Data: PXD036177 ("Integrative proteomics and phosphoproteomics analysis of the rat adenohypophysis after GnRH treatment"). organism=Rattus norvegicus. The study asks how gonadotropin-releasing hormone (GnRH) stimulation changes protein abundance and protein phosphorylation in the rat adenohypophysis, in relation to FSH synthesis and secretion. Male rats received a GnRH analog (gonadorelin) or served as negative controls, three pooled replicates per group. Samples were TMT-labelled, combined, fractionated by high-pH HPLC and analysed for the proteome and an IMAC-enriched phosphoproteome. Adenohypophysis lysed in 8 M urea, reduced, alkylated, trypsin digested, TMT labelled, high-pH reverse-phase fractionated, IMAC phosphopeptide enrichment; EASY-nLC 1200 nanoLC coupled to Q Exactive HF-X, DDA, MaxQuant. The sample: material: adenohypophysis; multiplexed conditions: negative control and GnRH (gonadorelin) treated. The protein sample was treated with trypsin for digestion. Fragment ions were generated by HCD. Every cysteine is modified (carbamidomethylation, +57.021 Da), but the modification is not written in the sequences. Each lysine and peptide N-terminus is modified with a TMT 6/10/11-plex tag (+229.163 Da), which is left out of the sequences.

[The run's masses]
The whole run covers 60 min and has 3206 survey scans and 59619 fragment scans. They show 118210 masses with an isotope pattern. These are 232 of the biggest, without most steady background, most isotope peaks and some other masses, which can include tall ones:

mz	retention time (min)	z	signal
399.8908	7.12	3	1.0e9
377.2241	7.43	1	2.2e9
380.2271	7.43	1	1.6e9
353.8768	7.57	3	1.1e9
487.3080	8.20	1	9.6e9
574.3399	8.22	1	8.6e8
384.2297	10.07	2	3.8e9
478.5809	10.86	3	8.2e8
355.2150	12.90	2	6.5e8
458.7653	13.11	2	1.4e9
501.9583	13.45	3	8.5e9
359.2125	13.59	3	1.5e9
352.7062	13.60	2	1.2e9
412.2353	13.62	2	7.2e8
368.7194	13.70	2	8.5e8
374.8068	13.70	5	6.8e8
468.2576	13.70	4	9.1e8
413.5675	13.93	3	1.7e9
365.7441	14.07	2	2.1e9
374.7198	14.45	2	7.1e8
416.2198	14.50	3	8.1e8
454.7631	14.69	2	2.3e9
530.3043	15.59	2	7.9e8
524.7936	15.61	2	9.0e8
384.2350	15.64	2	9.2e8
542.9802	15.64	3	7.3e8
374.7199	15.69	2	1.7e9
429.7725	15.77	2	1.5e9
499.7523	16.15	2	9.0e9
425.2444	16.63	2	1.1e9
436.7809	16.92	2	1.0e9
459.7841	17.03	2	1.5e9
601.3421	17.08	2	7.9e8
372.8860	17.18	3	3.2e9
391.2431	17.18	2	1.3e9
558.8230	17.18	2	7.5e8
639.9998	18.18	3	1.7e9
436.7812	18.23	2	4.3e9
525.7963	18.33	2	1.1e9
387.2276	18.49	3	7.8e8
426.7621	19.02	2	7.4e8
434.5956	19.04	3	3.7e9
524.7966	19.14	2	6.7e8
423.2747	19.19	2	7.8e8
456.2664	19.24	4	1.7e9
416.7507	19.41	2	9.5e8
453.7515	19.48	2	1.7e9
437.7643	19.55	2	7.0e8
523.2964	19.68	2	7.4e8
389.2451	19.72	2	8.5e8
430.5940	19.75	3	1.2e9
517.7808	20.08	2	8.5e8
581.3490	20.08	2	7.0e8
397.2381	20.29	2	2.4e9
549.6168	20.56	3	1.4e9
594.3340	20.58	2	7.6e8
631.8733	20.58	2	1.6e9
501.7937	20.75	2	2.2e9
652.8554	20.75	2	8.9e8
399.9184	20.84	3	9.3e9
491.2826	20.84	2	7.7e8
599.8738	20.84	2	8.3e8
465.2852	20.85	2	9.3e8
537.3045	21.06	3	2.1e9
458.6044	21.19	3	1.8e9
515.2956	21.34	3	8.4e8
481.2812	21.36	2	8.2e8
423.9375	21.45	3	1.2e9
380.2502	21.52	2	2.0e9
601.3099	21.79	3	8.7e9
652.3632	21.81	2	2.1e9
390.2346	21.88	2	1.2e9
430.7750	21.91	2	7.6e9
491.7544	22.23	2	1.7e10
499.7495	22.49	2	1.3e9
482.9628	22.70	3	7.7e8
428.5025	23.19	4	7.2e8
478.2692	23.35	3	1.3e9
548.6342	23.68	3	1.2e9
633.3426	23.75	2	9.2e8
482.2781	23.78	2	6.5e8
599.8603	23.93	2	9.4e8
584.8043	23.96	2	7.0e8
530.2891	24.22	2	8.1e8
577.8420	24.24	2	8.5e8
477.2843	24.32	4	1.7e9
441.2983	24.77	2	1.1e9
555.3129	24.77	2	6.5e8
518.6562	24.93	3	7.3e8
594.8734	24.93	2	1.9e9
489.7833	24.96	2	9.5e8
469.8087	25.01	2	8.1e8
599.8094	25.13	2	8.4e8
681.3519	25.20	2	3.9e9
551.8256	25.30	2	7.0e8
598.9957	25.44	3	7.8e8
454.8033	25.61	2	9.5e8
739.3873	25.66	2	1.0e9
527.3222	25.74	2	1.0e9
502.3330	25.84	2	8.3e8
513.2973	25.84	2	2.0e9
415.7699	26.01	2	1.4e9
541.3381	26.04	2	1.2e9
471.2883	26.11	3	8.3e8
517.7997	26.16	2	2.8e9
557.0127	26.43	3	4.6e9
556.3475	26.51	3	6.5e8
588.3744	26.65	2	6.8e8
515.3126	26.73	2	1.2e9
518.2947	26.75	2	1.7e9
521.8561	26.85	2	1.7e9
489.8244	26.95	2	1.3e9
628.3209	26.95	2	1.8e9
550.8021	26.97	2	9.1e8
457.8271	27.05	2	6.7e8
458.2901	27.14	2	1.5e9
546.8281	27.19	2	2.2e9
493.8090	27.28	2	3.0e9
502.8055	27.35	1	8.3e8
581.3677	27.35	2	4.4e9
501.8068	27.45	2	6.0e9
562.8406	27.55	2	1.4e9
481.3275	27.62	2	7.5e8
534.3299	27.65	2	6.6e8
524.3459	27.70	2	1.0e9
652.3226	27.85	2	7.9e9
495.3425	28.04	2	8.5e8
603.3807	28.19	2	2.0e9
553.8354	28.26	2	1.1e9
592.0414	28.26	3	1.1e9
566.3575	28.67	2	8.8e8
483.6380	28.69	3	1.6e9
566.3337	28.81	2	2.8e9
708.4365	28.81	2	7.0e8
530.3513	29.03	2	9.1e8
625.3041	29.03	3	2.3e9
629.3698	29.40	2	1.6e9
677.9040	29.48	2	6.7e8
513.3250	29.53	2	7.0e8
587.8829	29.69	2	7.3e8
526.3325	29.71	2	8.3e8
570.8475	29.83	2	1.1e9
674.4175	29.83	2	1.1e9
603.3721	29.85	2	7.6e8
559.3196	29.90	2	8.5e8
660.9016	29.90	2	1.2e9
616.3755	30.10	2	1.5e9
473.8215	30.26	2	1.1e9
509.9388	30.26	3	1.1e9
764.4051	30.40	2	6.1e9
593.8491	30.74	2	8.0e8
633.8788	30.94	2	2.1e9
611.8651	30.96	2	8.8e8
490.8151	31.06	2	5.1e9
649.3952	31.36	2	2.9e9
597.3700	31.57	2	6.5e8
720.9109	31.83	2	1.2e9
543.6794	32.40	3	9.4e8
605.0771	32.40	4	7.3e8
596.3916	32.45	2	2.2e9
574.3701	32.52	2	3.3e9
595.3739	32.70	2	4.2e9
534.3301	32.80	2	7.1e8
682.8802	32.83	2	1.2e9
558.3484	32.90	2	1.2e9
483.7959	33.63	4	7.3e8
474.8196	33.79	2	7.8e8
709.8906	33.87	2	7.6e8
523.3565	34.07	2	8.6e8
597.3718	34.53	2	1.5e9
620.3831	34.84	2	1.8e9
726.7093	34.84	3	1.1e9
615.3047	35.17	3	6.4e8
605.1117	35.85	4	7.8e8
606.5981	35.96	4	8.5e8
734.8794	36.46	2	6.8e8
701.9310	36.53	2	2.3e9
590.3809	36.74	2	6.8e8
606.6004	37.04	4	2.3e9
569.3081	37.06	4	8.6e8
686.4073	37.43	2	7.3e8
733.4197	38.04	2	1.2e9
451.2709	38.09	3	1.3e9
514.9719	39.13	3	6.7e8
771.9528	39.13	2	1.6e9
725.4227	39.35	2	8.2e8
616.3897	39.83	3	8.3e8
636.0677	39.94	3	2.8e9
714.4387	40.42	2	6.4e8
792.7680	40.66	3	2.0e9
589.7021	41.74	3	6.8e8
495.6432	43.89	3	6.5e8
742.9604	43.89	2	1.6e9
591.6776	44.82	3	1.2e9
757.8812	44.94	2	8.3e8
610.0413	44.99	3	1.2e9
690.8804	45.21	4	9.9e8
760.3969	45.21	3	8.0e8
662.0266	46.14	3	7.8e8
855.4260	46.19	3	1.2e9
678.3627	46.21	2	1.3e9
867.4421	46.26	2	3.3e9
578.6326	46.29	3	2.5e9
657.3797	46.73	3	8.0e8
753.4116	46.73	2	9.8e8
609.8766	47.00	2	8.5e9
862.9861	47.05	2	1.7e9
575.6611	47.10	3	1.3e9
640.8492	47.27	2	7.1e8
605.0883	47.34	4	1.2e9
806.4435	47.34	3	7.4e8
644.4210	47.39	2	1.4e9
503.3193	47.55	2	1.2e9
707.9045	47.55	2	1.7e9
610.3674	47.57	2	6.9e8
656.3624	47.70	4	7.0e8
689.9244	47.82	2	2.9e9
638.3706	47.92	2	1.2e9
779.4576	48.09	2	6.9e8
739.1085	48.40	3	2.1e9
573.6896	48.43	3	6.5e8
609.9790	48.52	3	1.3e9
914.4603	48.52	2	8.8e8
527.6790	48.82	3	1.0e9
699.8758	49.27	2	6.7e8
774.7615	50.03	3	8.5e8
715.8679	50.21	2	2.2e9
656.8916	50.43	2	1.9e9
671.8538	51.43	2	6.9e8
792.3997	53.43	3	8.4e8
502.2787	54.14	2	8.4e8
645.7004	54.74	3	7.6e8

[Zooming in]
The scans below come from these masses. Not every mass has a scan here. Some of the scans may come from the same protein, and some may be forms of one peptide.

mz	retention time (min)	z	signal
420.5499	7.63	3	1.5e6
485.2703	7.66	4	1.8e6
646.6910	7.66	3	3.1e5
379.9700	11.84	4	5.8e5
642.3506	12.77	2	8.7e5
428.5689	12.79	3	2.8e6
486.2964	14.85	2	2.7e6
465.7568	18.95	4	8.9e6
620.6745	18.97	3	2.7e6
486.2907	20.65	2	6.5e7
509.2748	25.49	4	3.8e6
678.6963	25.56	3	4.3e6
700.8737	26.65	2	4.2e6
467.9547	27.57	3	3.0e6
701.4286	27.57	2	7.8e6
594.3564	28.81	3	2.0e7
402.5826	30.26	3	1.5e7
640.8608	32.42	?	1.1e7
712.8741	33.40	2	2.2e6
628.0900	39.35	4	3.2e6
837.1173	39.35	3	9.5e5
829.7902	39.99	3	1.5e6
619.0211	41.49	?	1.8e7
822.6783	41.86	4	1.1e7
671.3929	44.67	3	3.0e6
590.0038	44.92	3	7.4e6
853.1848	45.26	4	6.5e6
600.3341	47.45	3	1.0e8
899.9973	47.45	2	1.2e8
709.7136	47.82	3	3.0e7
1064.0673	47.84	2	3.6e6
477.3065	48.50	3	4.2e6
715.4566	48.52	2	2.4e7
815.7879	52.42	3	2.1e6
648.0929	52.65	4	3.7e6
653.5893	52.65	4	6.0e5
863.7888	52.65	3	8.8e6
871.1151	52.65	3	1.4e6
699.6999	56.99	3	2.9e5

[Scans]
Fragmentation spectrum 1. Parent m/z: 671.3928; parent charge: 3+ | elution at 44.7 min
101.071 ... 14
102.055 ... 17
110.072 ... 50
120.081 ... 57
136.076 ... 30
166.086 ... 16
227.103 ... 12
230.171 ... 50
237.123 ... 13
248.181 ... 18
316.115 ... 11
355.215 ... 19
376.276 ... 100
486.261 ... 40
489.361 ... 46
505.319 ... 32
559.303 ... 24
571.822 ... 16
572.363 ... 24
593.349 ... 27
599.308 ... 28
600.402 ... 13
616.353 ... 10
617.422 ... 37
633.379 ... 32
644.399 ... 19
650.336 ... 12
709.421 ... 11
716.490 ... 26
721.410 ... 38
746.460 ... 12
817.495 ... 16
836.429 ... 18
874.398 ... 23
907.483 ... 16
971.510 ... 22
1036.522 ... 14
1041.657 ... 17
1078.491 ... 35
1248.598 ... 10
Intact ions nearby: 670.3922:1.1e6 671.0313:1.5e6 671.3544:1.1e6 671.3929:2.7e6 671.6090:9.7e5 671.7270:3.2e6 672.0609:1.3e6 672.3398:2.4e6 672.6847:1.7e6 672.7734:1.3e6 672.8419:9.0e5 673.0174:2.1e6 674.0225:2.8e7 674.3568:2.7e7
Top candidate: TQIHFDPEVVQIK
Confidence: almost certain
Explained peaks: 376.276 -> y1, 120.081 -> imm. F, 110.072 -> imm. H, 230.171 -> cleaved tag, 489.361 -> y2, 486.261 -> b6^2, 617.422 -> y3, 599.308 -> b8^2, 716.490 -> y4, 572.363 -> b3, 971.510 -> b6, 355.215 -> b4^2, 1041.657 -> y7, 102.055 -> imm. E, 101.071 -> imm. Q, 600.402 -> y3-NH3, 227.103 -> internal-PE, 709.421 -> b4

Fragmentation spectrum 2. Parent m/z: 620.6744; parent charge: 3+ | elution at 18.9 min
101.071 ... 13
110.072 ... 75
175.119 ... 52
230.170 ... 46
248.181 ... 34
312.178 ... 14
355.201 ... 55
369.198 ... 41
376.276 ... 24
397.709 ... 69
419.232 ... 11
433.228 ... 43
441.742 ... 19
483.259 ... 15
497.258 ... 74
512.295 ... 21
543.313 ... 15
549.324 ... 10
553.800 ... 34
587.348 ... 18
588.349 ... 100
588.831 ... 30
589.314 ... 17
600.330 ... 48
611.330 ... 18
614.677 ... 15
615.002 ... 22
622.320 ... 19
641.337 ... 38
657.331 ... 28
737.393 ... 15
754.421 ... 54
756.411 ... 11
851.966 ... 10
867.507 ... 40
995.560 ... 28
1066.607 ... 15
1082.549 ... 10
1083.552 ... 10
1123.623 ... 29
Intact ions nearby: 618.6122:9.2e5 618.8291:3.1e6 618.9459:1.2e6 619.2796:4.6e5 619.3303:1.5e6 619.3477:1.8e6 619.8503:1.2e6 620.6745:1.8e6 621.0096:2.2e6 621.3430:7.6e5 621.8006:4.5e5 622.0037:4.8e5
Top candidate: QGQGHGAQLLETVHR
Confidence: almost certain
Explained peaks: 110.072 -> imm. H, 497.258 -> b8^2, 397.709 -> b6^2, 754.421 -> y6, 175.119 -> y1, 600.330 -> b4, 230.170 -> cleaved tag, 433.228 -> b7^2, 369.198 -> b5^2, 867.507 -> y7, 641.337 -> y5, 553.800 -> b9^2, 1123.623 -> y10, 995.560 -> y8, 615.002 -> precursor-NH3^3, 512.295 -> y4, 543.313 -> b3, 1066.607 -> y9, 737.393 -> b5, 312.178 -> y2, 101.071 -> imm. Q

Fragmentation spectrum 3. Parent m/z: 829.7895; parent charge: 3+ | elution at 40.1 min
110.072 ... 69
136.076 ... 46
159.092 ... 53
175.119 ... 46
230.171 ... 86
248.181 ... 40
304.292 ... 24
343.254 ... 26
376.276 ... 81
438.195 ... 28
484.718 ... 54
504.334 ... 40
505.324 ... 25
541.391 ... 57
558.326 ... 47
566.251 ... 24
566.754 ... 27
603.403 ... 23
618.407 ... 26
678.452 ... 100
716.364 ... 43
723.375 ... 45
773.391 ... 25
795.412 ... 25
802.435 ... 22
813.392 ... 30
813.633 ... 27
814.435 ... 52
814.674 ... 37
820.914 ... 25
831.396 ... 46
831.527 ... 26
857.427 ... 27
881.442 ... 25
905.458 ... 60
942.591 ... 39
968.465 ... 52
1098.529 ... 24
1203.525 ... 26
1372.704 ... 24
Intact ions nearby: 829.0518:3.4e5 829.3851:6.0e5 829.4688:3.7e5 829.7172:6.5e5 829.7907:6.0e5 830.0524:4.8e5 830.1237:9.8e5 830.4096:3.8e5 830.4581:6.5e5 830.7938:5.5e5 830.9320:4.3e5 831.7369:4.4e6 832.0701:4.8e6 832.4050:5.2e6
Top candidate: VLVHPPQDGEDEPELVQK
Confidence: highly likely
Explained peaks: 678.452 -> b4, 230.171 -> cleaved tag, 376.276 -> y1, 110.072 -> imm. H, 905.458 -> y14^2, 541.391 -> b3, 558.326 -> b8^2, 504.334 -> y2, 942.591 -> y6, 438.195 -> internal-PPQD, 773.391 -> b12^2, 603.403 -> y3

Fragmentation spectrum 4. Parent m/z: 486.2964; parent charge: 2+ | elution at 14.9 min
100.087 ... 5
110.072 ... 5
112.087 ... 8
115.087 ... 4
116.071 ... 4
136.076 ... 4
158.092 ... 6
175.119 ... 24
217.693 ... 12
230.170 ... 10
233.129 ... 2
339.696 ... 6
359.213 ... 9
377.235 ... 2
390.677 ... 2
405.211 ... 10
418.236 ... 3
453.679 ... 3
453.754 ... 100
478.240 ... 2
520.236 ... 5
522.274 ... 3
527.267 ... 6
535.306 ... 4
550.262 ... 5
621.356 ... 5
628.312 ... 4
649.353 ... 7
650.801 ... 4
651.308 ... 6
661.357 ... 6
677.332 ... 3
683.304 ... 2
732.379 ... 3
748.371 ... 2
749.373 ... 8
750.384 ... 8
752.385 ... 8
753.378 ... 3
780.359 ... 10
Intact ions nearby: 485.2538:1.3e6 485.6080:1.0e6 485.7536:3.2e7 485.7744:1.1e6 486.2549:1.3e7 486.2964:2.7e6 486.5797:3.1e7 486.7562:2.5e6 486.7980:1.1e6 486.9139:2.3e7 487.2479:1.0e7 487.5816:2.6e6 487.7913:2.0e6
Top candidate: no confident match

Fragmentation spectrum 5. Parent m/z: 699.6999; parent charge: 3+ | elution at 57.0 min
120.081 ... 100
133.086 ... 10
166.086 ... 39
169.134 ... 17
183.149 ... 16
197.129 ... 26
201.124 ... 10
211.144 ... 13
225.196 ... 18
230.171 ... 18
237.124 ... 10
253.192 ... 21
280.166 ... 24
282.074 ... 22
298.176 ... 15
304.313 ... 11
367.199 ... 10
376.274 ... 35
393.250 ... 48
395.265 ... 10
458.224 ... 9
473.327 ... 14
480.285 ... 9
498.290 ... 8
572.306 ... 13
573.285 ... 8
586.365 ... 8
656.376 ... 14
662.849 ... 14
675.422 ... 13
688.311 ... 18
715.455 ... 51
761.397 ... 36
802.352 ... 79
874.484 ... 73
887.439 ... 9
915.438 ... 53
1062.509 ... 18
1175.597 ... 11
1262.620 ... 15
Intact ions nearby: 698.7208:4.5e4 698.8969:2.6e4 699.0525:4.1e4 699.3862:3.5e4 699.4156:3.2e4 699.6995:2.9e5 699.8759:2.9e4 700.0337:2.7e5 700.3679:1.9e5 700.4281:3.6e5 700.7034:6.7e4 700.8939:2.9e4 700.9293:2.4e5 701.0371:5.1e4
Top candidate: NDNDNIFLSPLSISTAF
Confidence: almost certain
Explained peaks: 120.081 -> imm. F, 802.352 -> b5, 915.438 -> b6, 166.086 -> y1, 280.166 -> internal-LSP-H2O, 230.171 -> cleaved tag, 1062.509 -> b7, 688.311 -> b4, 298.176 -> internal-LSP, 1262.620 -> b9, 1175.597 -> b8, 237.124 -> y2, 887.439 -> a6, 573.285 -> b3, 498.290 -> internal-PLSIS

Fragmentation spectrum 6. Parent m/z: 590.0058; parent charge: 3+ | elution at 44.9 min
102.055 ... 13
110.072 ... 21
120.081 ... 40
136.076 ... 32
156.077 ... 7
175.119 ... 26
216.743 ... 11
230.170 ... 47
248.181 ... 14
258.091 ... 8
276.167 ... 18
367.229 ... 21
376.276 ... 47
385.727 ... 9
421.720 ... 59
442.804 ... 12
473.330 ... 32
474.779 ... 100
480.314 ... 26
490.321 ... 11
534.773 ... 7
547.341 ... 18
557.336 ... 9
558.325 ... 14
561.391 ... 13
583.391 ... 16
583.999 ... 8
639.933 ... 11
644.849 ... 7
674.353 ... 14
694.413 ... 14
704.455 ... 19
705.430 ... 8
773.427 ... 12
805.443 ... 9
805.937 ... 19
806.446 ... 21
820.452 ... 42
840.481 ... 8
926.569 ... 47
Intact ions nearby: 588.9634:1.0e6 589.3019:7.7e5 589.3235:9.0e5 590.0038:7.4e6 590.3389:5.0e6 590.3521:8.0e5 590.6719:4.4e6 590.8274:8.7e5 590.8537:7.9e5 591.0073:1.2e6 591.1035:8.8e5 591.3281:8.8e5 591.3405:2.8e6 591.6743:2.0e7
Top candidate: HLPGADPELVLLSR with a sodium ion in place of a proton (+21.982 Da) (unlocalised)
Confidence: about even
Explained peaks: 474.779 -> y8^2, 230.170 -> cleaved tag, 820.452 -> b6, 175.119 -> y1, 480.314 -> b2, 110.072 -> imm. H, 367.229 -> b1, 583.999 -> precursor-H2O^3, 705.430 -> b5, 644.849 -> y12^2, 534.773 -> b8^2

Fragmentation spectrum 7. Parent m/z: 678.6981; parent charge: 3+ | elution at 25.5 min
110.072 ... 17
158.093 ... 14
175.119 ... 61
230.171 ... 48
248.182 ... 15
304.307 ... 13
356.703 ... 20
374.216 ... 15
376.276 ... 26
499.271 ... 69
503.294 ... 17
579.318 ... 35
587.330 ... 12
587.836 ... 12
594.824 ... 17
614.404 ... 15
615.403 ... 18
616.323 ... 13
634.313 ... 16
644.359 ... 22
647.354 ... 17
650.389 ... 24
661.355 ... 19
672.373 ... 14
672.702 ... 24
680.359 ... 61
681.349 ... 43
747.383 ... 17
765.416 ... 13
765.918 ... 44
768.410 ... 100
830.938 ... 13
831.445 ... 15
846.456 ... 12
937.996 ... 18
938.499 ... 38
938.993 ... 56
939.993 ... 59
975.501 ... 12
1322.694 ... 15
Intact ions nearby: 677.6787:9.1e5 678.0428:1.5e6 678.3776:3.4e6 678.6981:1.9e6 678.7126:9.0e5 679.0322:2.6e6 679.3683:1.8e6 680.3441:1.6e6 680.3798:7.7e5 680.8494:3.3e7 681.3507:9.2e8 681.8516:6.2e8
Top candidate: GPDGRPLHEVIMEQAR
Confidence: highly likely
Explained peaks: 768.410 -> y13^2, 499.271 -> b3, 175.119 -> y1, 230.171 -> cleaved tag, 672.702 -> precursor-H2O^3, 644.359 -> b10^2, 356.703 -> b5^2, 110.072 -> imm. H, 594.824 -> b9^2, 747.383 -> y6, 831.445 -> b13^2 isotope, 1322.694 -> y11, 374.216 -> y3, 158.093 -> y1-NH3, 830.938 -> b13^2, 846.456 -> y7, 975.501 -> y8

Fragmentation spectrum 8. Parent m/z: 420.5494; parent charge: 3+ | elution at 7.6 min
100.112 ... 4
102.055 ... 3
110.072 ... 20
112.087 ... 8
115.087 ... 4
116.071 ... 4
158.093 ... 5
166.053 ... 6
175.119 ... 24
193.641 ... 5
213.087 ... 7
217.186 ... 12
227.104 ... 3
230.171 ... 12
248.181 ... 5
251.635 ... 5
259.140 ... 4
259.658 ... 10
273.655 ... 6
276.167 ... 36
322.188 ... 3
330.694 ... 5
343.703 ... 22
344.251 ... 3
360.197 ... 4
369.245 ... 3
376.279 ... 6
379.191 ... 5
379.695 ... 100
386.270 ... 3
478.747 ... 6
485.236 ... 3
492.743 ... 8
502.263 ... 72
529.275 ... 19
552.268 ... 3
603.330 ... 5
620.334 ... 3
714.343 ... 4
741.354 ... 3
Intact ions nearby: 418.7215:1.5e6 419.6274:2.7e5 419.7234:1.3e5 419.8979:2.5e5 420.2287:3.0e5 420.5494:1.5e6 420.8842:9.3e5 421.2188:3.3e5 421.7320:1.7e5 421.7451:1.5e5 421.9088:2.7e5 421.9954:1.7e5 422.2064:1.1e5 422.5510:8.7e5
Top candidate: RCPDPETR
Confidence: highly likely
Explained peaks: 379.695 -> b4^2, 502.263 -> y4, 276.167 -> y2, 175.119 -> y1, 529.275 -> b2-NH3, 230.171 -> cleaved tag, 112.087 -> imm. R-NH3, 492.743 -> b6^2, 213.087 -> internal-PD, 273.655 -> b2^2, 158.093 -> y1-NH3, 193.641 -> b1^2, 251.635 -> y4^2, 259.140 -> y2-NH3, 714.343 -> y6, 741.354 -> b4-NH3, 485.236 -> y4-NH3, 102.055 -> imm. E, 386.270 -> b1, 227.104 -> internal-PE

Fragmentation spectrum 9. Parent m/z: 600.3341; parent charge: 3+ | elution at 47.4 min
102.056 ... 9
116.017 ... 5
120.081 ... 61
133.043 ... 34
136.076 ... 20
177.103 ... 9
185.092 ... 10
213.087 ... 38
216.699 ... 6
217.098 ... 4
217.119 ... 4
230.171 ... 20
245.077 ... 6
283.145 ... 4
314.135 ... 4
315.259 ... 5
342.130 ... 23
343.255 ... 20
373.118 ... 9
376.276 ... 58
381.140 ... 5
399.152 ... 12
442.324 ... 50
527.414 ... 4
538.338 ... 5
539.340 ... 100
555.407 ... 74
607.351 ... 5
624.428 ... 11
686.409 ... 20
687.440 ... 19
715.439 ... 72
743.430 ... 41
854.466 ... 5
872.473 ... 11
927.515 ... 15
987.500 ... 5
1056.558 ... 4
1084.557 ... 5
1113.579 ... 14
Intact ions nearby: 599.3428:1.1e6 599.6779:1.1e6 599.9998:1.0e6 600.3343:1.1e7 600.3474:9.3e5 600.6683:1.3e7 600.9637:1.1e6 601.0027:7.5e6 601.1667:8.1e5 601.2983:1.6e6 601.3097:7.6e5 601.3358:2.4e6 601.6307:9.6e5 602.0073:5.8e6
Top candidate: LVICPDEGFYK
Confidence: almost certain
Explained peaks: 539.340 -> y2, 555.407 -> b3, 715.439 -> b4, 120.081 -> imm. F, 376.276 -> y1, 442.324 -> b2, 743.430 -> y4, 213.087 -> internal-PD, 133.043 -> imm. C(cam), 342.130 -> internal-PDE, 136.076 -> imm. Y, 343.255 -> b1, 230.171 -> cleaved tag, 686.409 -> y3, 687.440 -> a4, 927.515 -> b6, 1113.579 -> b8, 399.152 -> internal-PDEG, 872.473 -> y5, 185.092 -> internal-PD-CO, 102.056 -> imm. E, 373.118 -> internal-CPD, 245.077 -> internal-DE, 1084.557 -> y7, 854.466 -> y5-H2O, 987.500 -> y6, 315.259 -> a1, 527.414 -> a3, 1056.558 -> b7

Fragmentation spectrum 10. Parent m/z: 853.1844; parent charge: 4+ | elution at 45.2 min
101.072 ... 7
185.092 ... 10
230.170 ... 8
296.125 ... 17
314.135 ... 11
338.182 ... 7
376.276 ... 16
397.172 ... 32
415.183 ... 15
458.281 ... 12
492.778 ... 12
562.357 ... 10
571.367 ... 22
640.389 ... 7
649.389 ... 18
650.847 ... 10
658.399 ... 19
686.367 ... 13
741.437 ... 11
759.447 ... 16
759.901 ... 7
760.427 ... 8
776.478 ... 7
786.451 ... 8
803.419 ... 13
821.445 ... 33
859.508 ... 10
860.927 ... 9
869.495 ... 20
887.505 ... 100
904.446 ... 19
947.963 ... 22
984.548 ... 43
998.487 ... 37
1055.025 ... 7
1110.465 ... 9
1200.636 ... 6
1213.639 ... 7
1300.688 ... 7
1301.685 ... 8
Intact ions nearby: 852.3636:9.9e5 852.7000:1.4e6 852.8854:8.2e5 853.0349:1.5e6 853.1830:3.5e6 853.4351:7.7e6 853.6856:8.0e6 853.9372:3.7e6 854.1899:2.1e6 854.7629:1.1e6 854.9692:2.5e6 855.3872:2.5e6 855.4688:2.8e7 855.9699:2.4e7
Top candidate: DLLSTQPSETLTSSDSFASTQPTHSWK
Confidence: almost certain
Explained peaks: 887.505 -> b6, 998.487 -> y16^2, 947.963 -> y15^2, 571.367 -> b3, 869.495 -> b6-H2O, 658.399 -> b4, 904.446 -> y14^2, 649.389 -> y3, 296.125 -> internal-PSE-H2O, 759.447 -> b5, 376.276 -> y1, 415.183 -> internal-PSET, 803.419 -> y12^2, 686.367 -> y10^2, 458.281 -> b2, 492.778 -> y6^2, 741.437 -> b5-H2O, 314.135 -> internal-PSE, 650.847 -> y9^2, 562.357 -> y2, 185.092 -> internal-PS, 859.508 -> a6, 860.927 -> y13^2, 1301.685 -> b10, 786.451 -> y4, 230.170 -> cleaved tag, 759.901 -> y11^2, 1055.025 -> y17^2, 640.389 -> b4-H2O, 101.072 -> imm. Q, 1300.688 -> y9, 1200.636 -> b9

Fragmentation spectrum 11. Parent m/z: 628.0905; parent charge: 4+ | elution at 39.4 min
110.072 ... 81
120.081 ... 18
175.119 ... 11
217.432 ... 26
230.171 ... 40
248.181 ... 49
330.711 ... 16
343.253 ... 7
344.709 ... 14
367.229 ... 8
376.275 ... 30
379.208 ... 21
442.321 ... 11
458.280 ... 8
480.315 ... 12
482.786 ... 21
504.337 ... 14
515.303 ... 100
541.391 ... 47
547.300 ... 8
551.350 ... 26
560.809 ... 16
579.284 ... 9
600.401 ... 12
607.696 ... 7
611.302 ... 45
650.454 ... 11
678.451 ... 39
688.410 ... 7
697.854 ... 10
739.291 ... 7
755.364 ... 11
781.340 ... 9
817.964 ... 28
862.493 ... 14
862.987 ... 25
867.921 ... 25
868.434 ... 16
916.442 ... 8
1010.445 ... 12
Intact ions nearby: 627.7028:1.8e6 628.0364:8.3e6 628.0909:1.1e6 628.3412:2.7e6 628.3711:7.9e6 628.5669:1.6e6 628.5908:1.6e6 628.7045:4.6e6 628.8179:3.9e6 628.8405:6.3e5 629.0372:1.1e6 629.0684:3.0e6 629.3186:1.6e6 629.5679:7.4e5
Relative to scan 3, the neutral mass is about 21.99 Da heavier. Shared peaks include scan 3's b3, b4, y1 and y2. Moved by the same mass, divided by the ion's charge: that scan's y14^2 to 916.442.
Top candidate: VLVHPPQDGEDEPELVQK and a sodium ion in place of a proton (+21.982 Da), position not fixed by the fragments
Confidence: highly likely
Explained peaks: 110.072 -> imm. H, 541.391 -> b3, 230.171 -> cleaved tag, 678.451 -> b4, 376.275 -> y1, 867.921 -> y13^2, 482.786 -> y6^2, 504.337 -> y2, 650.454 -> a4, 442.321 -> b2, 755.364 -> y11^2, 697.854 -> y10^2, 547.300 -> y7^2, 916.442 -> y14^2

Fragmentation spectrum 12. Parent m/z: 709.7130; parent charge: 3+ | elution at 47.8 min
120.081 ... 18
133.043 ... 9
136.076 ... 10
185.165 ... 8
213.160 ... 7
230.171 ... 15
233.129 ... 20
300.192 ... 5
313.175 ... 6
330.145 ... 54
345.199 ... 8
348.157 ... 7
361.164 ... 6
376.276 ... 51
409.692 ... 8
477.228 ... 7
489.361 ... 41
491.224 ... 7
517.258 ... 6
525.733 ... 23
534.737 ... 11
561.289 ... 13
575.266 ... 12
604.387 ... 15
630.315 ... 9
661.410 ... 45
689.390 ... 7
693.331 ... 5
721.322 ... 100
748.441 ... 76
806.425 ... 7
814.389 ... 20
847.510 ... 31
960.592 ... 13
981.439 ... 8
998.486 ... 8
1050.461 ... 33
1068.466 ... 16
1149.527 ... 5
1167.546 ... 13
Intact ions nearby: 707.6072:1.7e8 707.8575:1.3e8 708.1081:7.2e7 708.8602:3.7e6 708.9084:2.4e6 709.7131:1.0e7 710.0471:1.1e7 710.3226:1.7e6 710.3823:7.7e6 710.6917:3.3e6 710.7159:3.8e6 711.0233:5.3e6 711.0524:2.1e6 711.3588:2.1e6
Top candidate: EMACPYSVLVSGDIK
Confidence: almost certain
Explained peaks: 721.322 -> b4, 748.441 -> y5, 330.145 -> internal-PYS-H2O, 376.276 -> y1, 661.410 -> y4, 489.361 -> y2, 1050.461 -> b7-H2O, 847.510 -> y6, 1068.466 -> b7, 604.387 -> y3, 230.171 -> cleaved tag, 561.289 -> b3, 1167.546 -> b8, 960.592 -> y7, 136.076 -> imm. Y, 133.043 -> imm. C(cam), 185.165 -> internal-VL-CO, 981.439 -> b6, 348.157 -> internal-PYS, 213.160 -> internal-VL, 693.331 -> a4, 300.192 -> internal-SVL, 1149.527 -> b8-H2O

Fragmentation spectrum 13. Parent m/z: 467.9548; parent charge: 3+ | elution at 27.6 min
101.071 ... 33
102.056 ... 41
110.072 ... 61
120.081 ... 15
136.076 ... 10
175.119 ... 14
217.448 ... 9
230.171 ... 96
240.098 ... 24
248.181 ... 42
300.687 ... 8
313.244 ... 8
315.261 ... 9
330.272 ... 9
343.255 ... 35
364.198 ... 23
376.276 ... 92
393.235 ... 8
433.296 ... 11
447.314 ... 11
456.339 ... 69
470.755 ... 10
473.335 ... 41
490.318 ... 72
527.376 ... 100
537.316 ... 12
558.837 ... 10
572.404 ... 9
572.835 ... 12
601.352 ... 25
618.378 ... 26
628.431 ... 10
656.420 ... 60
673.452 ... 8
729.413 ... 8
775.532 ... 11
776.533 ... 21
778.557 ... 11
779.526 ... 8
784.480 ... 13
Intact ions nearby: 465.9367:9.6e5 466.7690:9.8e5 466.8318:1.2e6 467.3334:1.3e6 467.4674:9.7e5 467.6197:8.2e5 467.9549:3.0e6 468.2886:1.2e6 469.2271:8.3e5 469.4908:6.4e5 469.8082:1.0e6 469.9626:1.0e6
Top candidate: LLAEQQNK
Confidence: almost certain
Explained peaks: 527.376 -> b3, 230.171 -> cleaved tag, 376.276 -> y1, 490.318 -> y2, 456.339 -> b2, 656.420 -> b4, 102.056 -> imm. E, 343.255 -> b1, 101.071 -> imm. Q, 618.378 -> y3, 601.352 -> y3-NH3, 784.480 -> b5, 315.261 -> a1, 729.413 -> y4-NH3

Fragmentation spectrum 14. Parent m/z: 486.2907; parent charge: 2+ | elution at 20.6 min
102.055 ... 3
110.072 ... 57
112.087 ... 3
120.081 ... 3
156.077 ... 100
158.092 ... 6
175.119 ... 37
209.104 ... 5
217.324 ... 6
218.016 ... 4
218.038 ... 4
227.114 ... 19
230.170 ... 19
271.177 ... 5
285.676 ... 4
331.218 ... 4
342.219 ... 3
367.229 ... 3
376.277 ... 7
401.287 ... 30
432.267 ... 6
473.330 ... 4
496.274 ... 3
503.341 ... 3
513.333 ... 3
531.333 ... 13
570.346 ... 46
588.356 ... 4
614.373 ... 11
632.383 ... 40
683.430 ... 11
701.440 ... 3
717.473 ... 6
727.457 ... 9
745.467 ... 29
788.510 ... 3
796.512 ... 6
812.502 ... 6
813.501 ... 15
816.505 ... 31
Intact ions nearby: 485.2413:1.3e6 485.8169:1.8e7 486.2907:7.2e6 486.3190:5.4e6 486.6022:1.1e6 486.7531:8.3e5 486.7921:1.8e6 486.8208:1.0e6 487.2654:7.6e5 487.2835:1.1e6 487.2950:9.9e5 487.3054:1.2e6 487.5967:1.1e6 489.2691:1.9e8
Top candidate: TTVTLAH
Confidence: almost certain
Explained peaks: 156.077 -> y1, 110.072 -> imm. H, 632.383 -> b4, 816.505 -> b6, 745.467 -> b5, 227.114 -> y2, 230.170 -> cleaved tag, 531.333 -> b3, 614.373 -> b4-H2O, 727.457 -> b5-H2O, 717.473 -> a5, 432.267 -> b2, 209.104 -> y2-H2O, 331.218 -> b1, 503.341 -> a3, 788.510 -> a6

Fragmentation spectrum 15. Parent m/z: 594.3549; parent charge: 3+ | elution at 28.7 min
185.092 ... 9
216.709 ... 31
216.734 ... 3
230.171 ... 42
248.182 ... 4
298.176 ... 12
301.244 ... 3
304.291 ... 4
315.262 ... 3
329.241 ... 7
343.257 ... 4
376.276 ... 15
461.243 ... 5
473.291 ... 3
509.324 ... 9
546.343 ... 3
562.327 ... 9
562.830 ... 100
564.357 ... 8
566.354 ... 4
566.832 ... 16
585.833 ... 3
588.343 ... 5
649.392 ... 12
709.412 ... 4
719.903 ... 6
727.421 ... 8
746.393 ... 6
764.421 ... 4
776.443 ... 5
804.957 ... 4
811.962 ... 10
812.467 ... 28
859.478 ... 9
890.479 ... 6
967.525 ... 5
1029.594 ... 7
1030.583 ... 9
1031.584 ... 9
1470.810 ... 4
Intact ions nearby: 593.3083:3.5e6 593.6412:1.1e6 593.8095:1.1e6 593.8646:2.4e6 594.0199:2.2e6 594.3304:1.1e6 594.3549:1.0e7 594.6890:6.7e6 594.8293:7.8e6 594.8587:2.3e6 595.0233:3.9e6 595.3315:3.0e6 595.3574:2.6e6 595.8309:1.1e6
Top candidate: LTTKDDCLK
Confidence: more likely than not
Explained peaks: 230.171 -> cleaved tag, 566.832 -> b6^2, 376.276 -> y1, 649.392 -> y3, 509.324 -> b5^2, 719.903 -> y8^2, 343.257 -> b1, 764.421 -> y4, 315.262 -> a1

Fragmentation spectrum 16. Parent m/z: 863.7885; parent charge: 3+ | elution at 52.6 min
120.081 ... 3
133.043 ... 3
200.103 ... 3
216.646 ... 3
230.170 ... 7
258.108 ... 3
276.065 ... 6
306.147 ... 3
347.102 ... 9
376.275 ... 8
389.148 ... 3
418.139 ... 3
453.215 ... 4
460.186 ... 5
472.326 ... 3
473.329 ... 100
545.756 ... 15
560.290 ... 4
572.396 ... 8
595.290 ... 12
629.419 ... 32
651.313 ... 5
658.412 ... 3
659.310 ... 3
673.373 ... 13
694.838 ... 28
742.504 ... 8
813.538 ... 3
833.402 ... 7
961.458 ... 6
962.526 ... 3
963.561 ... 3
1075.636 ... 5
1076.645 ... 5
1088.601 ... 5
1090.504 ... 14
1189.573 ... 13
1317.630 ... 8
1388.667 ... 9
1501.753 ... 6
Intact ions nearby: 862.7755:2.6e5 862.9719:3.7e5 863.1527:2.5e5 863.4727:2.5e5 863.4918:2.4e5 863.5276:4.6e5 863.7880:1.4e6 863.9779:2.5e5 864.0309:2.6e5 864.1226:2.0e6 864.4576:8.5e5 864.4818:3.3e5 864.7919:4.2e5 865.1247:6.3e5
Top candidate: NSEICQEVQAICDALGVPK
Confidence: almost certain
Explained peaks: 473.329 -> y2, 629.419 -> y4, 1090.504 -> b7, 1189.573 -> b8, 673.373 -> b4, 347.102 -> internal-CDA, 1388.667 -> b10, 1317.630 -> b9, 376.275 -> y1, 742.504 -> y5, 572.396 -> y3, 833.402 -> b5, 230.170 -> cleaved tag, 1501.753 -> b11, 276.065 -> internal-CD, 961.458 -> b6, 460.186 -> internal-AICD, 1088.601 -> y8, 560.290 -> b3, 258.108 -> internal-QE, 389.148 -> internal-ICD, 813.538 -> y6, 133.043 -> imm. C(cam), 418.139 -> internal-CQE, 200.103 -> internal-QA

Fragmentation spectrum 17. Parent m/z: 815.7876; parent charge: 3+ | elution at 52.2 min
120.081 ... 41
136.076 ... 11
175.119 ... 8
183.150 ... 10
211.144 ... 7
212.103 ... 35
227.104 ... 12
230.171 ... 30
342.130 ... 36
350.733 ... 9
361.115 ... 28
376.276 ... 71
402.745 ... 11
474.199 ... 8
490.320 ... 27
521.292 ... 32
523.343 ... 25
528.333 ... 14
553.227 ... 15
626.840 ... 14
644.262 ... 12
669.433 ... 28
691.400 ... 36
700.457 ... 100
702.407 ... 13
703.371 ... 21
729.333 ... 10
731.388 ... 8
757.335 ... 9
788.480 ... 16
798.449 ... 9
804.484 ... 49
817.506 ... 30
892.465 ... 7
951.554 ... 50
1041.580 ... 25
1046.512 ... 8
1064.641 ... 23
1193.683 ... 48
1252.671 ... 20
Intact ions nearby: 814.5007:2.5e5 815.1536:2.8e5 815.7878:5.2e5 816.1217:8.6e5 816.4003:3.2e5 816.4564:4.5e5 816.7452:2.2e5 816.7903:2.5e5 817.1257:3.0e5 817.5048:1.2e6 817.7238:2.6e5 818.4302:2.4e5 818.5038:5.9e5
Top candidate: GLQYLFLEPNPEDPLNK
Confidence: almost certain
Explained peaks: 700.457 -> y4, 376.276 -> y1, 951.554 -> b6, 804.484 -> b5, 1193.683 -> b8, 120.081 -> imm. F, 691.400 -> b4, 342.130 -> internal-PED, 212.103 -> internal-PN, 521.292 -> y7^2, 230.171 -> cleaved tag, 490.320 -> y2, 1041.580 -> y7, 1064.641 -> b7, 1252.671 -> y9, 553.227 -> internal-PNPED, 528.333 -> b3, 626.840 -> y9^2, 227.104 -> internal-EP, 136.076 -> imm. Y, 183.150 -> internal-PL-CO, 350.733 -> y4^2, 211.144 -> internal-PL

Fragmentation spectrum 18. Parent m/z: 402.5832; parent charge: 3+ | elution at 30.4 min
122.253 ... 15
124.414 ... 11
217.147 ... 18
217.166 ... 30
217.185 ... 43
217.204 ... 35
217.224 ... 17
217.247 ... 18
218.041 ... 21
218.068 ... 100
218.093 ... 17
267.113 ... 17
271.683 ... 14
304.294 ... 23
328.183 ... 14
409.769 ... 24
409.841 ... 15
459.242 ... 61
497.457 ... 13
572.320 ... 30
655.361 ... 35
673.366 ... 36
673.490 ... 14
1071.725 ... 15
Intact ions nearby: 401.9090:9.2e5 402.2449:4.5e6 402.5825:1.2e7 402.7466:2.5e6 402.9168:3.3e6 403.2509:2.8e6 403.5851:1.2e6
Top candidate: unassigned

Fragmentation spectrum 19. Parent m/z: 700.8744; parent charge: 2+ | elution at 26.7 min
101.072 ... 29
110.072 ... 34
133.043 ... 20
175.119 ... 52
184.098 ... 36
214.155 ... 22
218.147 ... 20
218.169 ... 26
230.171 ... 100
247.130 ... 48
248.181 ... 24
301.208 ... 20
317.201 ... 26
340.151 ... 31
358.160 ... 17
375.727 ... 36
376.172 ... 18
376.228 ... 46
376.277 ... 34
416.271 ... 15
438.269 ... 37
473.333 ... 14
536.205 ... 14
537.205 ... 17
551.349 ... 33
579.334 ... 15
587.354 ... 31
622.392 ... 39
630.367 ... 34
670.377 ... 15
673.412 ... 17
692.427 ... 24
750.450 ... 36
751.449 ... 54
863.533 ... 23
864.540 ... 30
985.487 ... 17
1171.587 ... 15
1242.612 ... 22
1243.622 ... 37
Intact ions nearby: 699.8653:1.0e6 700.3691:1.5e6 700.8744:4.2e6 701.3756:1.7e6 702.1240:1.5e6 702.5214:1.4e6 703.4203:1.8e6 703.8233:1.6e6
Top candidate: SVYIYENQR
Confidence: almost certain
Explained peaks: 230.171 -> cleaved tag, 175.119 -> y1, 551.349 -> a3, 101.072 -> imm. Q, 317.201 -> b1, 692.427 -> b4, 985.487 -> y7, 579.334 -> b3, 416.271 -> b2

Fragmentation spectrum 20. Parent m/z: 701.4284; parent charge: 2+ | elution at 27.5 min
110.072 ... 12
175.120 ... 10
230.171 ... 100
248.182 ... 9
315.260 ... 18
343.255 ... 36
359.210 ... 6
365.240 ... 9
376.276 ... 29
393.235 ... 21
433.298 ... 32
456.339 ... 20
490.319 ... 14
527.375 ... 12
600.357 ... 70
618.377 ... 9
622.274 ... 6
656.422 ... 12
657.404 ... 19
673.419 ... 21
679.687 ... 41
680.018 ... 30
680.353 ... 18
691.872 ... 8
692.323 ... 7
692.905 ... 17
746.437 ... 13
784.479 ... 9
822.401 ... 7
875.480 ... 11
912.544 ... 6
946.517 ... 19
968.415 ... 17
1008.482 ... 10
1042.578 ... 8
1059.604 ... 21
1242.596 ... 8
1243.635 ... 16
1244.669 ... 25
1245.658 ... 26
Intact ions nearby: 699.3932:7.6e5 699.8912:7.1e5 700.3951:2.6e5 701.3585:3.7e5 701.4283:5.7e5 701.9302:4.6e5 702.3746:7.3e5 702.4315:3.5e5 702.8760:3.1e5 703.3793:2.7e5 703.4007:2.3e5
The same neutral mass as scan 13, at another charge and at about the same time. Shared peaks include that scan's b1, b2, b3, b4, b5, y1, y2 and y3.
Top candidate: LLAEQQNK
Confidence: almost certain
Explained peaks: 230.171 -> cleaved tag, 343.255 -> b1, 376.276 -> y1, 1059.604 -> y7, 456.339 -> b2, 946.517 -> y6, 315.260 -> a1, 490.319 -> y2, 746.437 -> y4, 656.422 -> b4, 527.375 -> b3, 875.480 -> y5, 618.377 -> y3, 784.479 -> b5, 1042.578 -> y7-NH3, 912.544 -> b6

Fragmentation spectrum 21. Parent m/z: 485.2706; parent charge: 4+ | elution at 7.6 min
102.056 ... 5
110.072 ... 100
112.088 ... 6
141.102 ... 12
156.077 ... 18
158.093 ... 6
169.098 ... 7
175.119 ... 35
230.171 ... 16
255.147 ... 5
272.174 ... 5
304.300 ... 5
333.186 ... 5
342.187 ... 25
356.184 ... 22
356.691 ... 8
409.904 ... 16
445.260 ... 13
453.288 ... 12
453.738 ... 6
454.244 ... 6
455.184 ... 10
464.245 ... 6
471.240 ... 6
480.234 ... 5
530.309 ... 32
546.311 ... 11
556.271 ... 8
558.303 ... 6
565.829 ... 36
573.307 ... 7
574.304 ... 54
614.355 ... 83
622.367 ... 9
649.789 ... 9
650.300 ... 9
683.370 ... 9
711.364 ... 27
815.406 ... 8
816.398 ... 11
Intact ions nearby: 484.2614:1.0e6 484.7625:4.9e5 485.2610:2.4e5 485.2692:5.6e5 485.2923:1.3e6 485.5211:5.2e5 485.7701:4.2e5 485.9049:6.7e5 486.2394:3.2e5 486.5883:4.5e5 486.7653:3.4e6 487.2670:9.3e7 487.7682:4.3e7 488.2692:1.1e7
Top candidate: SQEHPASQTNKPR
Confidence: almost certain
Explained peaks: 110.072 -> imm. H, 614.355 -> y9^2, 574.304 -> b3, 565.829 -> y8^2, 175.119 -> y1, 530.309 -> y7^2, 711.364 -> b4, 356.184 -> b4^2, 230.171 -> cleaved tag, 409.904 -> y9^3, 445.260 -> b2, 141.102 -> internal-PA-CO, 546.311 -> a3, 683.370 -> a4, 169.098 -> internal-PA, 112.088 -> imm. R-NH3, 158.093 -> y1-NH3, 272.174 -> y2, 255.147 -> y2-NH3, 102.056 -> imm. E

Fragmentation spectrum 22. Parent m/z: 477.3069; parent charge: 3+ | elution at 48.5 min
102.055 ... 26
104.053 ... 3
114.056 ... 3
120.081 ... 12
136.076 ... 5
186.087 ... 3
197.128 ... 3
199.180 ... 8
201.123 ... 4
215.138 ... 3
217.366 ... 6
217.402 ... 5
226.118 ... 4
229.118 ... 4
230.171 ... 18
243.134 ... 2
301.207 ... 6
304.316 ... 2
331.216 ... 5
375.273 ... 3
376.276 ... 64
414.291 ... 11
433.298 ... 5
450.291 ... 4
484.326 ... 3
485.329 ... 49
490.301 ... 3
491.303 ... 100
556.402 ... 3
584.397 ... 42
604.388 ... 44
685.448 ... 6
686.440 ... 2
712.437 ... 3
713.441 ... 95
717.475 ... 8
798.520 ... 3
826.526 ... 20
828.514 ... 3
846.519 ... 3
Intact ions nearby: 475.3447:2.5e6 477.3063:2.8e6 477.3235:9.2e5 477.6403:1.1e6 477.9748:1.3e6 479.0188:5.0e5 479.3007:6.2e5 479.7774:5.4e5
Top candidate: ALAVELLDK
Confidence: almost certain
Explained peaks: 491.303 -> y2, 713.441 -> b5, 376.276 -> y1, 485.329 -> b3, 604.388 -> y3, 584.397 -> b4, 102.055 -> imm. E, 826.526 -> b6, 230.171 -> cleaved tag, 414.291 -> b2, 717.475 -> y4, 301.207 -> b1, 685.448 -> a5, 229.118 -> internal-VE, 201.123 -> internal-VE-CO, 215.138 -> internal-EL-CO, 556.402 -> a4, 846.519 -> y5, 243.134 -> internal-EL

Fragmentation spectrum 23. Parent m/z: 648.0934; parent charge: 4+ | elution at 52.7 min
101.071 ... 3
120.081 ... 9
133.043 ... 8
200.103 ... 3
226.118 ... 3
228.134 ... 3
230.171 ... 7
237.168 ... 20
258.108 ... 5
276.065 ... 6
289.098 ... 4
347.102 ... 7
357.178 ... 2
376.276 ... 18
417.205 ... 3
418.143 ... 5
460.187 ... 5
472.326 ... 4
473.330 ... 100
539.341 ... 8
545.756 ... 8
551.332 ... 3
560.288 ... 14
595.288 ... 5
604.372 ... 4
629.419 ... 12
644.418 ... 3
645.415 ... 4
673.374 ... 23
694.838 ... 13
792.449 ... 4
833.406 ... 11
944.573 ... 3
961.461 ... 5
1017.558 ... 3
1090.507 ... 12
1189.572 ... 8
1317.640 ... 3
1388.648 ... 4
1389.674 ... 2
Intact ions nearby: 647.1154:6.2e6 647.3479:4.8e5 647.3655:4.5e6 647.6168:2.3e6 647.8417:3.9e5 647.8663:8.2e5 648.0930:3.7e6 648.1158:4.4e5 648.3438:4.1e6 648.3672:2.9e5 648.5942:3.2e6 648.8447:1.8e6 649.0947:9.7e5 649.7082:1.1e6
Same neutral mass as scan 16, in a different charge state and at about the same time. The peaks in common include scan 16's b5, b6, b7, b8, b9, y1, y2 and y4.
Top candidate: NSEICQEVQAICDALGVPK
Confidence: almost certain
Explained peaks: 473.330 -> y2, 673.374 -> b4, 237.168 -> y2^2, 376.276 -> y1, 560.288 -> b3, 629.419 -> y4, 1090.507 -> b7, 833.406 -> b5, 1189.572 -> b8, 133.043 -> imm. C(cam), 347.102 -> internal-CDA, 230.171 -> cleaved tag, 276.065 -> internal-CD, 961.461 -> b6, 258.108 -> internal-QE, 460.187 -> internal-AICD, 418.143 -> internal-CQE, 289.098 -> internal-CQ, 1317.640 -> b9, 228.134 -> internal-VQ, 101.071 -> imm. Q, 200.103 -> internal-QA, 357.178 -> internal-QEV

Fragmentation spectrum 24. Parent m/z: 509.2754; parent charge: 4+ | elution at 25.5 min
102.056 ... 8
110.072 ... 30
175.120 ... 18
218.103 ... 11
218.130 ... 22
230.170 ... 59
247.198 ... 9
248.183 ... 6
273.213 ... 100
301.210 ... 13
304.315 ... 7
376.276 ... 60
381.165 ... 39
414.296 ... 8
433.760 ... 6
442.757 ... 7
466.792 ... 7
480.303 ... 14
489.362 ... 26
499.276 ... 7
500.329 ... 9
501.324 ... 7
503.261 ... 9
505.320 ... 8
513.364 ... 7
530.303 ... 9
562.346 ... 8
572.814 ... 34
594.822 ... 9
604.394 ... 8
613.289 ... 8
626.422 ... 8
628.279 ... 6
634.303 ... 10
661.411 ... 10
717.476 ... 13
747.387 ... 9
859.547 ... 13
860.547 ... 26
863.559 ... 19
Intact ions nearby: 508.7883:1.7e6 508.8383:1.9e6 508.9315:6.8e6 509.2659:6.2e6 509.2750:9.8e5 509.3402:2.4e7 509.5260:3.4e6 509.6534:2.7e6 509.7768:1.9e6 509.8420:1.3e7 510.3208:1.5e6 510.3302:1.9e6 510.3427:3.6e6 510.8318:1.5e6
The same neutral mass as scan 7, in a different charge state and at about the same time. Shared peaks include scan 7's b3, b9^2, y1 and y6.
Top candidate: GPDGRPLHEVIMEQAR
Confidence: highly likely
Explained peaks: 230.170 -> cleaved tag, 110.072 -> imm. H, 175.120 -> y1, 634.303 -> y5, 594.822 -> b9^2, 530.303 -> b8^2, 747.387 -> y6, 503.261 -> y4, 102.056 -> imm. E, 499.276 -> b3

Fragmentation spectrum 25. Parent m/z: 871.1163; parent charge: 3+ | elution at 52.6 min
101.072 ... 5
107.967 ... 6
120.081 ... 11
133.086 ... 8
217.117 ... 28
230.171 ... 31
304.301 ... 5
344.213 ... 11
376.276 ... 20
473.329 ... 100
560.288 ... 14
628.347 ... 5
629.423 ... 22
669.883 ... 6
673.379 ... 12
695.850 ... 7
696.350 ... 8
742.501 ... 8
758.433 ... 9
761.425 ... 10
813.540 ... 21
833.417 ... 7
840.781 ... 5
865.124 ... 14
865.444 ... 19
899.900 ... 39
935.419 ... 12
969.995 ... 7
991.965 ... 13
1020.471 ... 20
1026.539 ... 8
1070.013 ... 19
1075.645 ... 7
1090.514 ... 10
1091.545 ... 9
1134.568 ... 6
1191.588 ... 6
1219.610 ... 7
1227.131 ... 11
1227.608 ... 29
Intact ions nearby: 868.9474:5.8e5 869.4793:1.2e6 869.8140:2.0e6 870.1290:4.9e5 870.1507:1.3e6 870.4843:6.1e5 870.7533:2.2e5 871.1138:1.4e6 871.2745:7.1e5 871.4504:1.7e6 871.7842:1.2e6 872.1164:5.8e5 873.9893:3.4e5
Against scan 23, the neutral mass is about 21.98 Da heavier. Shared peaks include scan 23's b3, b4, b5, b7, y1, y2 and y4.
Top candidate: NSEICQEVQAICDALGVPK plus a sodium ion in place of a proton (+21.982 Da), site not determined
Confidence: highly likely
Explained peaks: 473.329 -> y2, 230.171 -> cleaved tag, 629.423 -> y4, 813.540 -> y6, 376.276 -> y1, 865.444 -> precursor-NH3^3, 865.124 -> precursor-H2O^3, 560.288 -> b3, 673.379 -> b4, 344.213 -> b1, 761.425 -> y12^2, 1090.514 -> b7, 1026.539 -> y16^2, 742.501 -> y5, 969.995 -> y15^2, 833.417 -> b5, 1134.568 -> y18^2, 101.072 -> imm. Q

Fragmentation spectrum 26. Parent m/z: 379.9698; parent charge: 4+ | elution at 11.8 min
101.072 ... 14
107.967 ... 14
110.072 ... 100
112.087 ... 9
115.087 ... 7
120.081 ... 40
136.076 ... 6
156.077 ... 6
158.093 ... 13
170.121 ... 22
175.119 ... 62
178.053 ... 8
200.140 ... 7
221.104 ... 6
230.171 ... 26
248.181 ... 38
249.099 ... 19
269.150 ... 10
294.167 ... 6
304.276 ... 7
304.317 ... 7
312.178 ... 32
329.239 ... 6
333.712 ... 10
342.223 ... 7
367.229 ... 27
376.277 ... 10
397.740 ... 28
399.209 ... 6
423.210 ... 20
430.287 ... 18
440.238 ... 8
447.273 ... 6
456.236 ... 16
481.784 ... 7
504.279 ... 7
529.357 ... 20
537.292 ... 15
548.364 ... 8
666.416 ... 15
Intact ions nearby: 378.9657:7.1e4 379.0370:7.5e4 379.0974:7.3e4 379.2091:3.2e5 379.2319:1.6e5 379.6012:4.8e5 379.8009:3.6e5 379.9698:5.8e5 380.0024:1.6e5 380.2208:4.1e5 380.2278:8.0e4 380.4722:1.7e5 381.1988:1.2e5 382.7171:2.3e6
Top candidate: VTVHQVSPQHR
Confidence: almost certain
Explained peaks: 110.072 -> imm. H, 175.119 -> y1, 312.178 -> y2, 397.740 -> b5^2, 230.171 -> cleaved tag, 529.357 -> b3, 423.210 -> y3-NH3, 430.287 -> b2, 537.292 -> y4, 666.416 -> b4, 101.072 -> imm. Q, 158.093 -> y1-NH3, 333.712 -> b4^2, 269.150 -> y4^2, 112.087 -> imm. R-NH3, 440.238 -> y3, 481.784 -> b7-H2O^2, 447.273 -> b6^2, 294.167 -> y2-H2O, 329.239 -> b1

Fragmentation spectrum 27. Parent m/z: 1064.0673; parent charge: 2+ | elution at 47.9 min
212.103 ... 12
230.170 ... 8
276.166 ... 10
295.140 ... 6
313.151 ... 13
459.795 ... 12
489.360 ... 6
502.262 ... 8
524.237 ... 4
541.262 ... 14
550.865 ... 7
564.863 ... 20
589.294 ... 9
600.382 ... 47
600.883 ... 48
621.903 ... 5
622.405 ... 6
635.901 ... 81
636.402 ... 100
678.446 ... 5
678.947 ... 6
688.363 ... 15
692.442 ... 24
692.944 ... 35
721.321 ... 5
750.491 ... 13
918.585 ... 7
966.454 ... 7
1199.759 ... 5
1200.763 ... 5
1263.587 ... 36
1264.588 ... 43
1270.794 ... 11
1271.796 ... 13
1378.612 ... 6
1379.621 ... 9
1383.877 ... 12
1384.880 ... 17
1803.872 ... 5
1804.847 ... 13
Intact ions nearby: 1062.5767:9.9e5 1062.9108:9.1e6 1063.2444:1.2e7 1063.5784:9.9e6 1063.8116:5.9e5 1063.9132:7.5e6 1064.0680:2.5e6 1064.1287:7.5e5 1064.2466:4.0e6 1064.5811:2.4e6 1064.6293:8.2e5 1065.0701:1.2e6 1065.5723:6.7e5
Top candidate: EMACPYSVLVSGDIK
Confidence: about even
Explained peaks: 230.170 -> cleaved tag, 489.360 -> y2, 721.321 -> b4
Likely interfering peptide: YKPAPLAALPNTLDPAEYDVSPETR (3+, m/z 1062.91): 276.166 -> y2, 502.262 -> y4, 589.294 -> y5, 688.363 -> y6, 750.491 -> b2, 918.585 -> b4, 966.454 -> y8, 1199.759 -> b7, 1263.587 -> y11, 1270.794 -> b8, 1378.612 -> y12, 1383.877 -> b9

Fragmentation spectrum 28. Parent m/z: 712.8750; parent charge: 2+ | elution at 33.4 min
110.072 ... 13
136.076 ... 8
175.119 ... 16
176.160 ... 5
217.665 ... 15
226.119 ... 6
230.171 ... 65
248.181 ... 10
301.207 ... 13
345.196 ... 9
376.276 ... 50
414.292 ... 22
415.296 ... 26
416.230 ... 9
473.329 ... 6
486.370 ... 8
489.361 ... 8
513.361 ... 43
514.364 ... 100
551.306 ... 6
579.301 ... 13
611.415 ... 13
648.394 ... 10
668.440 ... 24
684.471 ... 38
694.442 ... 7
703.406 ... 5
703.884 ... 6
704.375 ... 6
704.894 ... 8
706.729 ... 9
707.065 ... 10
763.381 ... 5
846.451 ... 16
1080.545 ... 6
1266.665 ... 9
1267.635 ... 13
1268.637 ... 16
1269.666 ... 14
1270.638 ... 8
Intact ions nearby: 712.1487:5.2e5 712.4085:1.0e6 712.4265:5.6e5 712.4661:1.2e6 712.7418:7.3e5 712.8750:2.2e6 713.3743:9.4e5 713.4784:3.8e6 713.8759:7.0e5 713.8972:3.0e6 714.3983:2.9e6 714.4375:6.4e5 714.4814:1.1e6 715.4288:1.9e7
Top candidate: DAYPSPLGYGR
Confidence: more likely than not
Explained peaks: 230.171 -> cleaved tag, 846.451 -> y8, 175.119 -> y1, 579.301 -> b3, 416.230 -> b2, 345.196 -> b1, 136.076 -> imm. Y, 1080.545 -> y10, 551.306 -> a3, 763.381 -> b5

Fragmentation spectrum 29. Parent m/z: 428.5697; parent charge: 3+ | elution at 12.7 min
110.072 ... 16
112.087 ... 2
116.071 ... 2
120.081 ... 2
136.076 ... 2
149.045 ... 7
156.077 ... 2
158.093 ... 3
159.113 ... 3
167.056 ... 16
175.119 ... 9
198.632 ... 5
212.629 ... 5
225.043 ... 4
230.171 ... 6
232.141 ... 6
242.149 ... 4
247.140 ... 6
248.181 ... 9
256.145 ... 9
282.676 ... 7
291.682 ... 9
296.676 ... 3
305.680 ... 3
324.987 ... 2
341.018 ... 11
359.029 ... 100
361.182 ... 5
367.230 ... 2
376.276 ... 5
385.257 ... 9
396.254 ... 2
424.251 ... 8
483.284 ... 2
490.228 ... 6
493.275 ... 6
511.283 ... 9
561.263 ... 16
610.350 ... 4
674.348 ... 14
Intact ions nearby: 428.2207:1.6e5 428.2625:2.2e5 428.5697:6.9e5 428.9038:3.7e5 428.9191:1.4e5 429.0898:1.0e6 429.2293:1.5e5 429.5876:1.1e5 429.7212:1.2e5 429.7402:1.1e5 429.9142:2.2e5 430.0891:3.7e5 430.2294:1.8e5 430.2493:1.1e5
Top candidate: GHSVLAEEGR
Confidence: almost certain
Explained peaks: 561.263 -> y5, 110.072 -> imm. H, 674.348 -> y6, 175.119 -> y1, 511.283 -> b3, 256.145 -> b3^2, 424.251 -> b2, 232.141 -> y2, 247.140 -> b3-H2O^2, 490.228 -> y4, 230.171 -> cleaved tag, 493.275 -> b3-H2O, 212.629 -> b2^2, 361.182 -> y3, 610.350 -> b4, 296.676 -> b4-H2O^2, 158.093 -> y1-NH3, 305.680 -> b4^2, 112.087 -> imm. R-NH3, 396.254 -> a2, 483.284 -> a3

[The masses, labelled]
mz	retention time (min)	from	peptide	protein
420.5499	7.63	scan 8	RCPDPETR	Map4k5
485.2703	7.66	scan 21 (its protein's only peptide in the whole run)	SQEHPASQTNKPR	Nprl3 (rests on one peptide)
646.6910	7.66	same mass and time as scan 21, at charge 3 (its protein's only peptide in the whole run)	SQEHPASQTNKPR	Nprl3 (rests on one peptide)
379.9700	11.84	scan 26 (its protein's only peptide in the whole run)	VTVHQVSPQHR	Rmdn2 (rests on one peptide)
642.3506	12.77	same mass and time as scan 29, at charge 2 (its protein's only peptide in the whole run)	GHSVLAEEGR	Erich3 (rests on one peptide)
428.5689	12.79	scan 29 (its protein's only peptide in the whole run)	GHSVLAEEGR	Erich3 (rests on one peptide)
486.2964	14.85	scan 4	unknown	-
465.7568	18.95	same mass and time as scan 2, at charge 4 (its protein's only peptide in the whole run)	QGQGHGAQLLETVHR	Hat1 (rests on one peptide)
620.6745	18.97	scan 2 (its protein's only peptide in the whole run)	QGQGHGAQLLETVHR	Hat1 (rests on one peptide)
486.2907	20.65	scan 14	TTVTLAH	Fam98b
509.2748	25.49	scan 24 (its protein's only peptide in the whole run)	GPDGRPLHEVIMEQAR	Ndufaf1 (rests on one peptide)
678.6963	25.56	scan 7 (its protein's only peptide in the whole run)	GPDGRPLHEVIMEQAR	Ndufaf1 (rests on one peptide)
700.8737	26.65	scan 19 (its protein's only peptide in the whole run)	SVYIYENQR	Tecpr1 (rests on one peptide)
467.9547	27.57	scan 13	LLAEQQNK	C3h9orf78
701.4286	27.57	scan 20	LLAEQQNK	C3h9orf78
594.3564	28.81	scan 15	LTTKDDCLK (uncertain)	Fam98b, if the peptide is right
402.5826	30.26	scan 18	unknown	-
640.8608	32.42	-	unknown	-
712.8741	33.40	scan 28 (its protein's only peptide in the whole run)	DAYPSPLGYGR (uncertain)	Metap1d, if the peptide is right (rests on one peptide)
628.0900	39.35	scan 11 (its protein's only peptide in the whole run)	VLVHPPQDGEDEPELVQK, carrying a sodium ion in place of a proton (+21.982 Da) at an undetermined site	Clpp (rests on one peptide)
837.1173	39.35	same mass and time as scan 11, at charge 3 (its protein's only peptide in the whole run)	VLVHPPQDGEDEPELVQK, carrying a sodium ion in place of a proton (+21.982 Da) at an undetermined site	Clpp (rests on one peptide)
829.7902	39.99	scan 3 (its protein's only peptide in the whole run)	VLVHPPQDGEDEPELVQK	Clpp (rests on one peptide)
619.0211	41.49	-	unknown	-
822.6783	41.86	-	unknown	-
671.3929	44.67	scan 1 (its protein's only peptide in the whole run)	TQIHFDPEVVQIK	Mbip (rests on one peptide)
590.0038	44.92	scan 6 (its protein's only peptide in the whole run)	HLPGADPELVLLSR with a sodium ion in place of a proton (+21.982 Da) (unlocalised) (only a guess)	Selenom, if the peptide is right (rests on one peptide)
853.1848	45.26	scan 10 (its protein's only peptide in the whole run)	DLLSTQPSETLTSSDSFASTQPTHSWK	Smndc1 (rests on one peptide)
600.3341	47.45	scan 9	LVICPDEGFYK	Ube2m
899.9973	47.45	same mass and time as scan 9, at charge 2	LVICPDEGFYK	Ube2m
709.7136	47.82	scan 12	EMACPYSVLVSGDIK	Fam98b
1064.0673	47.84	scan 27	EMACPYSVLVSGDIK (uncertain)	Fam98b, if the peptide is right
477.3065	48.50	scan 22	ALAVELLDK	Map4k5
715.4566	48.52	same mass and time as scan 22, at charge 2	ALAVELLDK	Map4k5
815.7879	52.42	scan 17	GLQYLFLEPNPEDPLNK	Ube2m
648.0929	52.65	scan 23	NSEICQEVQAICDALGVPK	Fam98b
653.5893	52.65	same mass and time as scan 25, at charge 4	NSEICQEVQAICDALGVPK, carrying a sodium ion in place of a proton (+21.982 Da) at an undetermined site	Fam98b
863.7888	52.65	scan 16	NSEICQEVQAICDALGVPK	Fam98b
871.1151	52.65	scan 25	NSEICQEVQAICDALGVPK + a sodium ion in place of a proton (+21.982 Da) (site open)	Fam98b
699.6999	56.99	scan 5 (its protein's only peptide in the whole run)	NDNDNIFLSPLSISTAF	Antithrombin-III (A6ID68) (rests on one peptide)

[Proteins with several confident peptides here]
- Scans 8 and 22: 2 peptides of Mitogen-activated protein kinase kinase kinase kinase (Map4k5, A0A8I6AJ75). These scans cover residues 285-293 and 417-424 of its 853 residues.
- Scans 9 and 17: 2 peptides of Charged multivesicular body protein 2A (Ube2m, A0A8I5ZYZ8). These scans cover residues 248-258 and 317-333 of its 369 residues.
- Scans 12, 14, 16, 23 and 25: 3 peptides of Family with sequence similarity 98, member B (Fam98b, D4AE02). These scans cover residues 90-104, 143-161 and 264-270 of its 434 residues. Scans 15 and 27 may belong here too.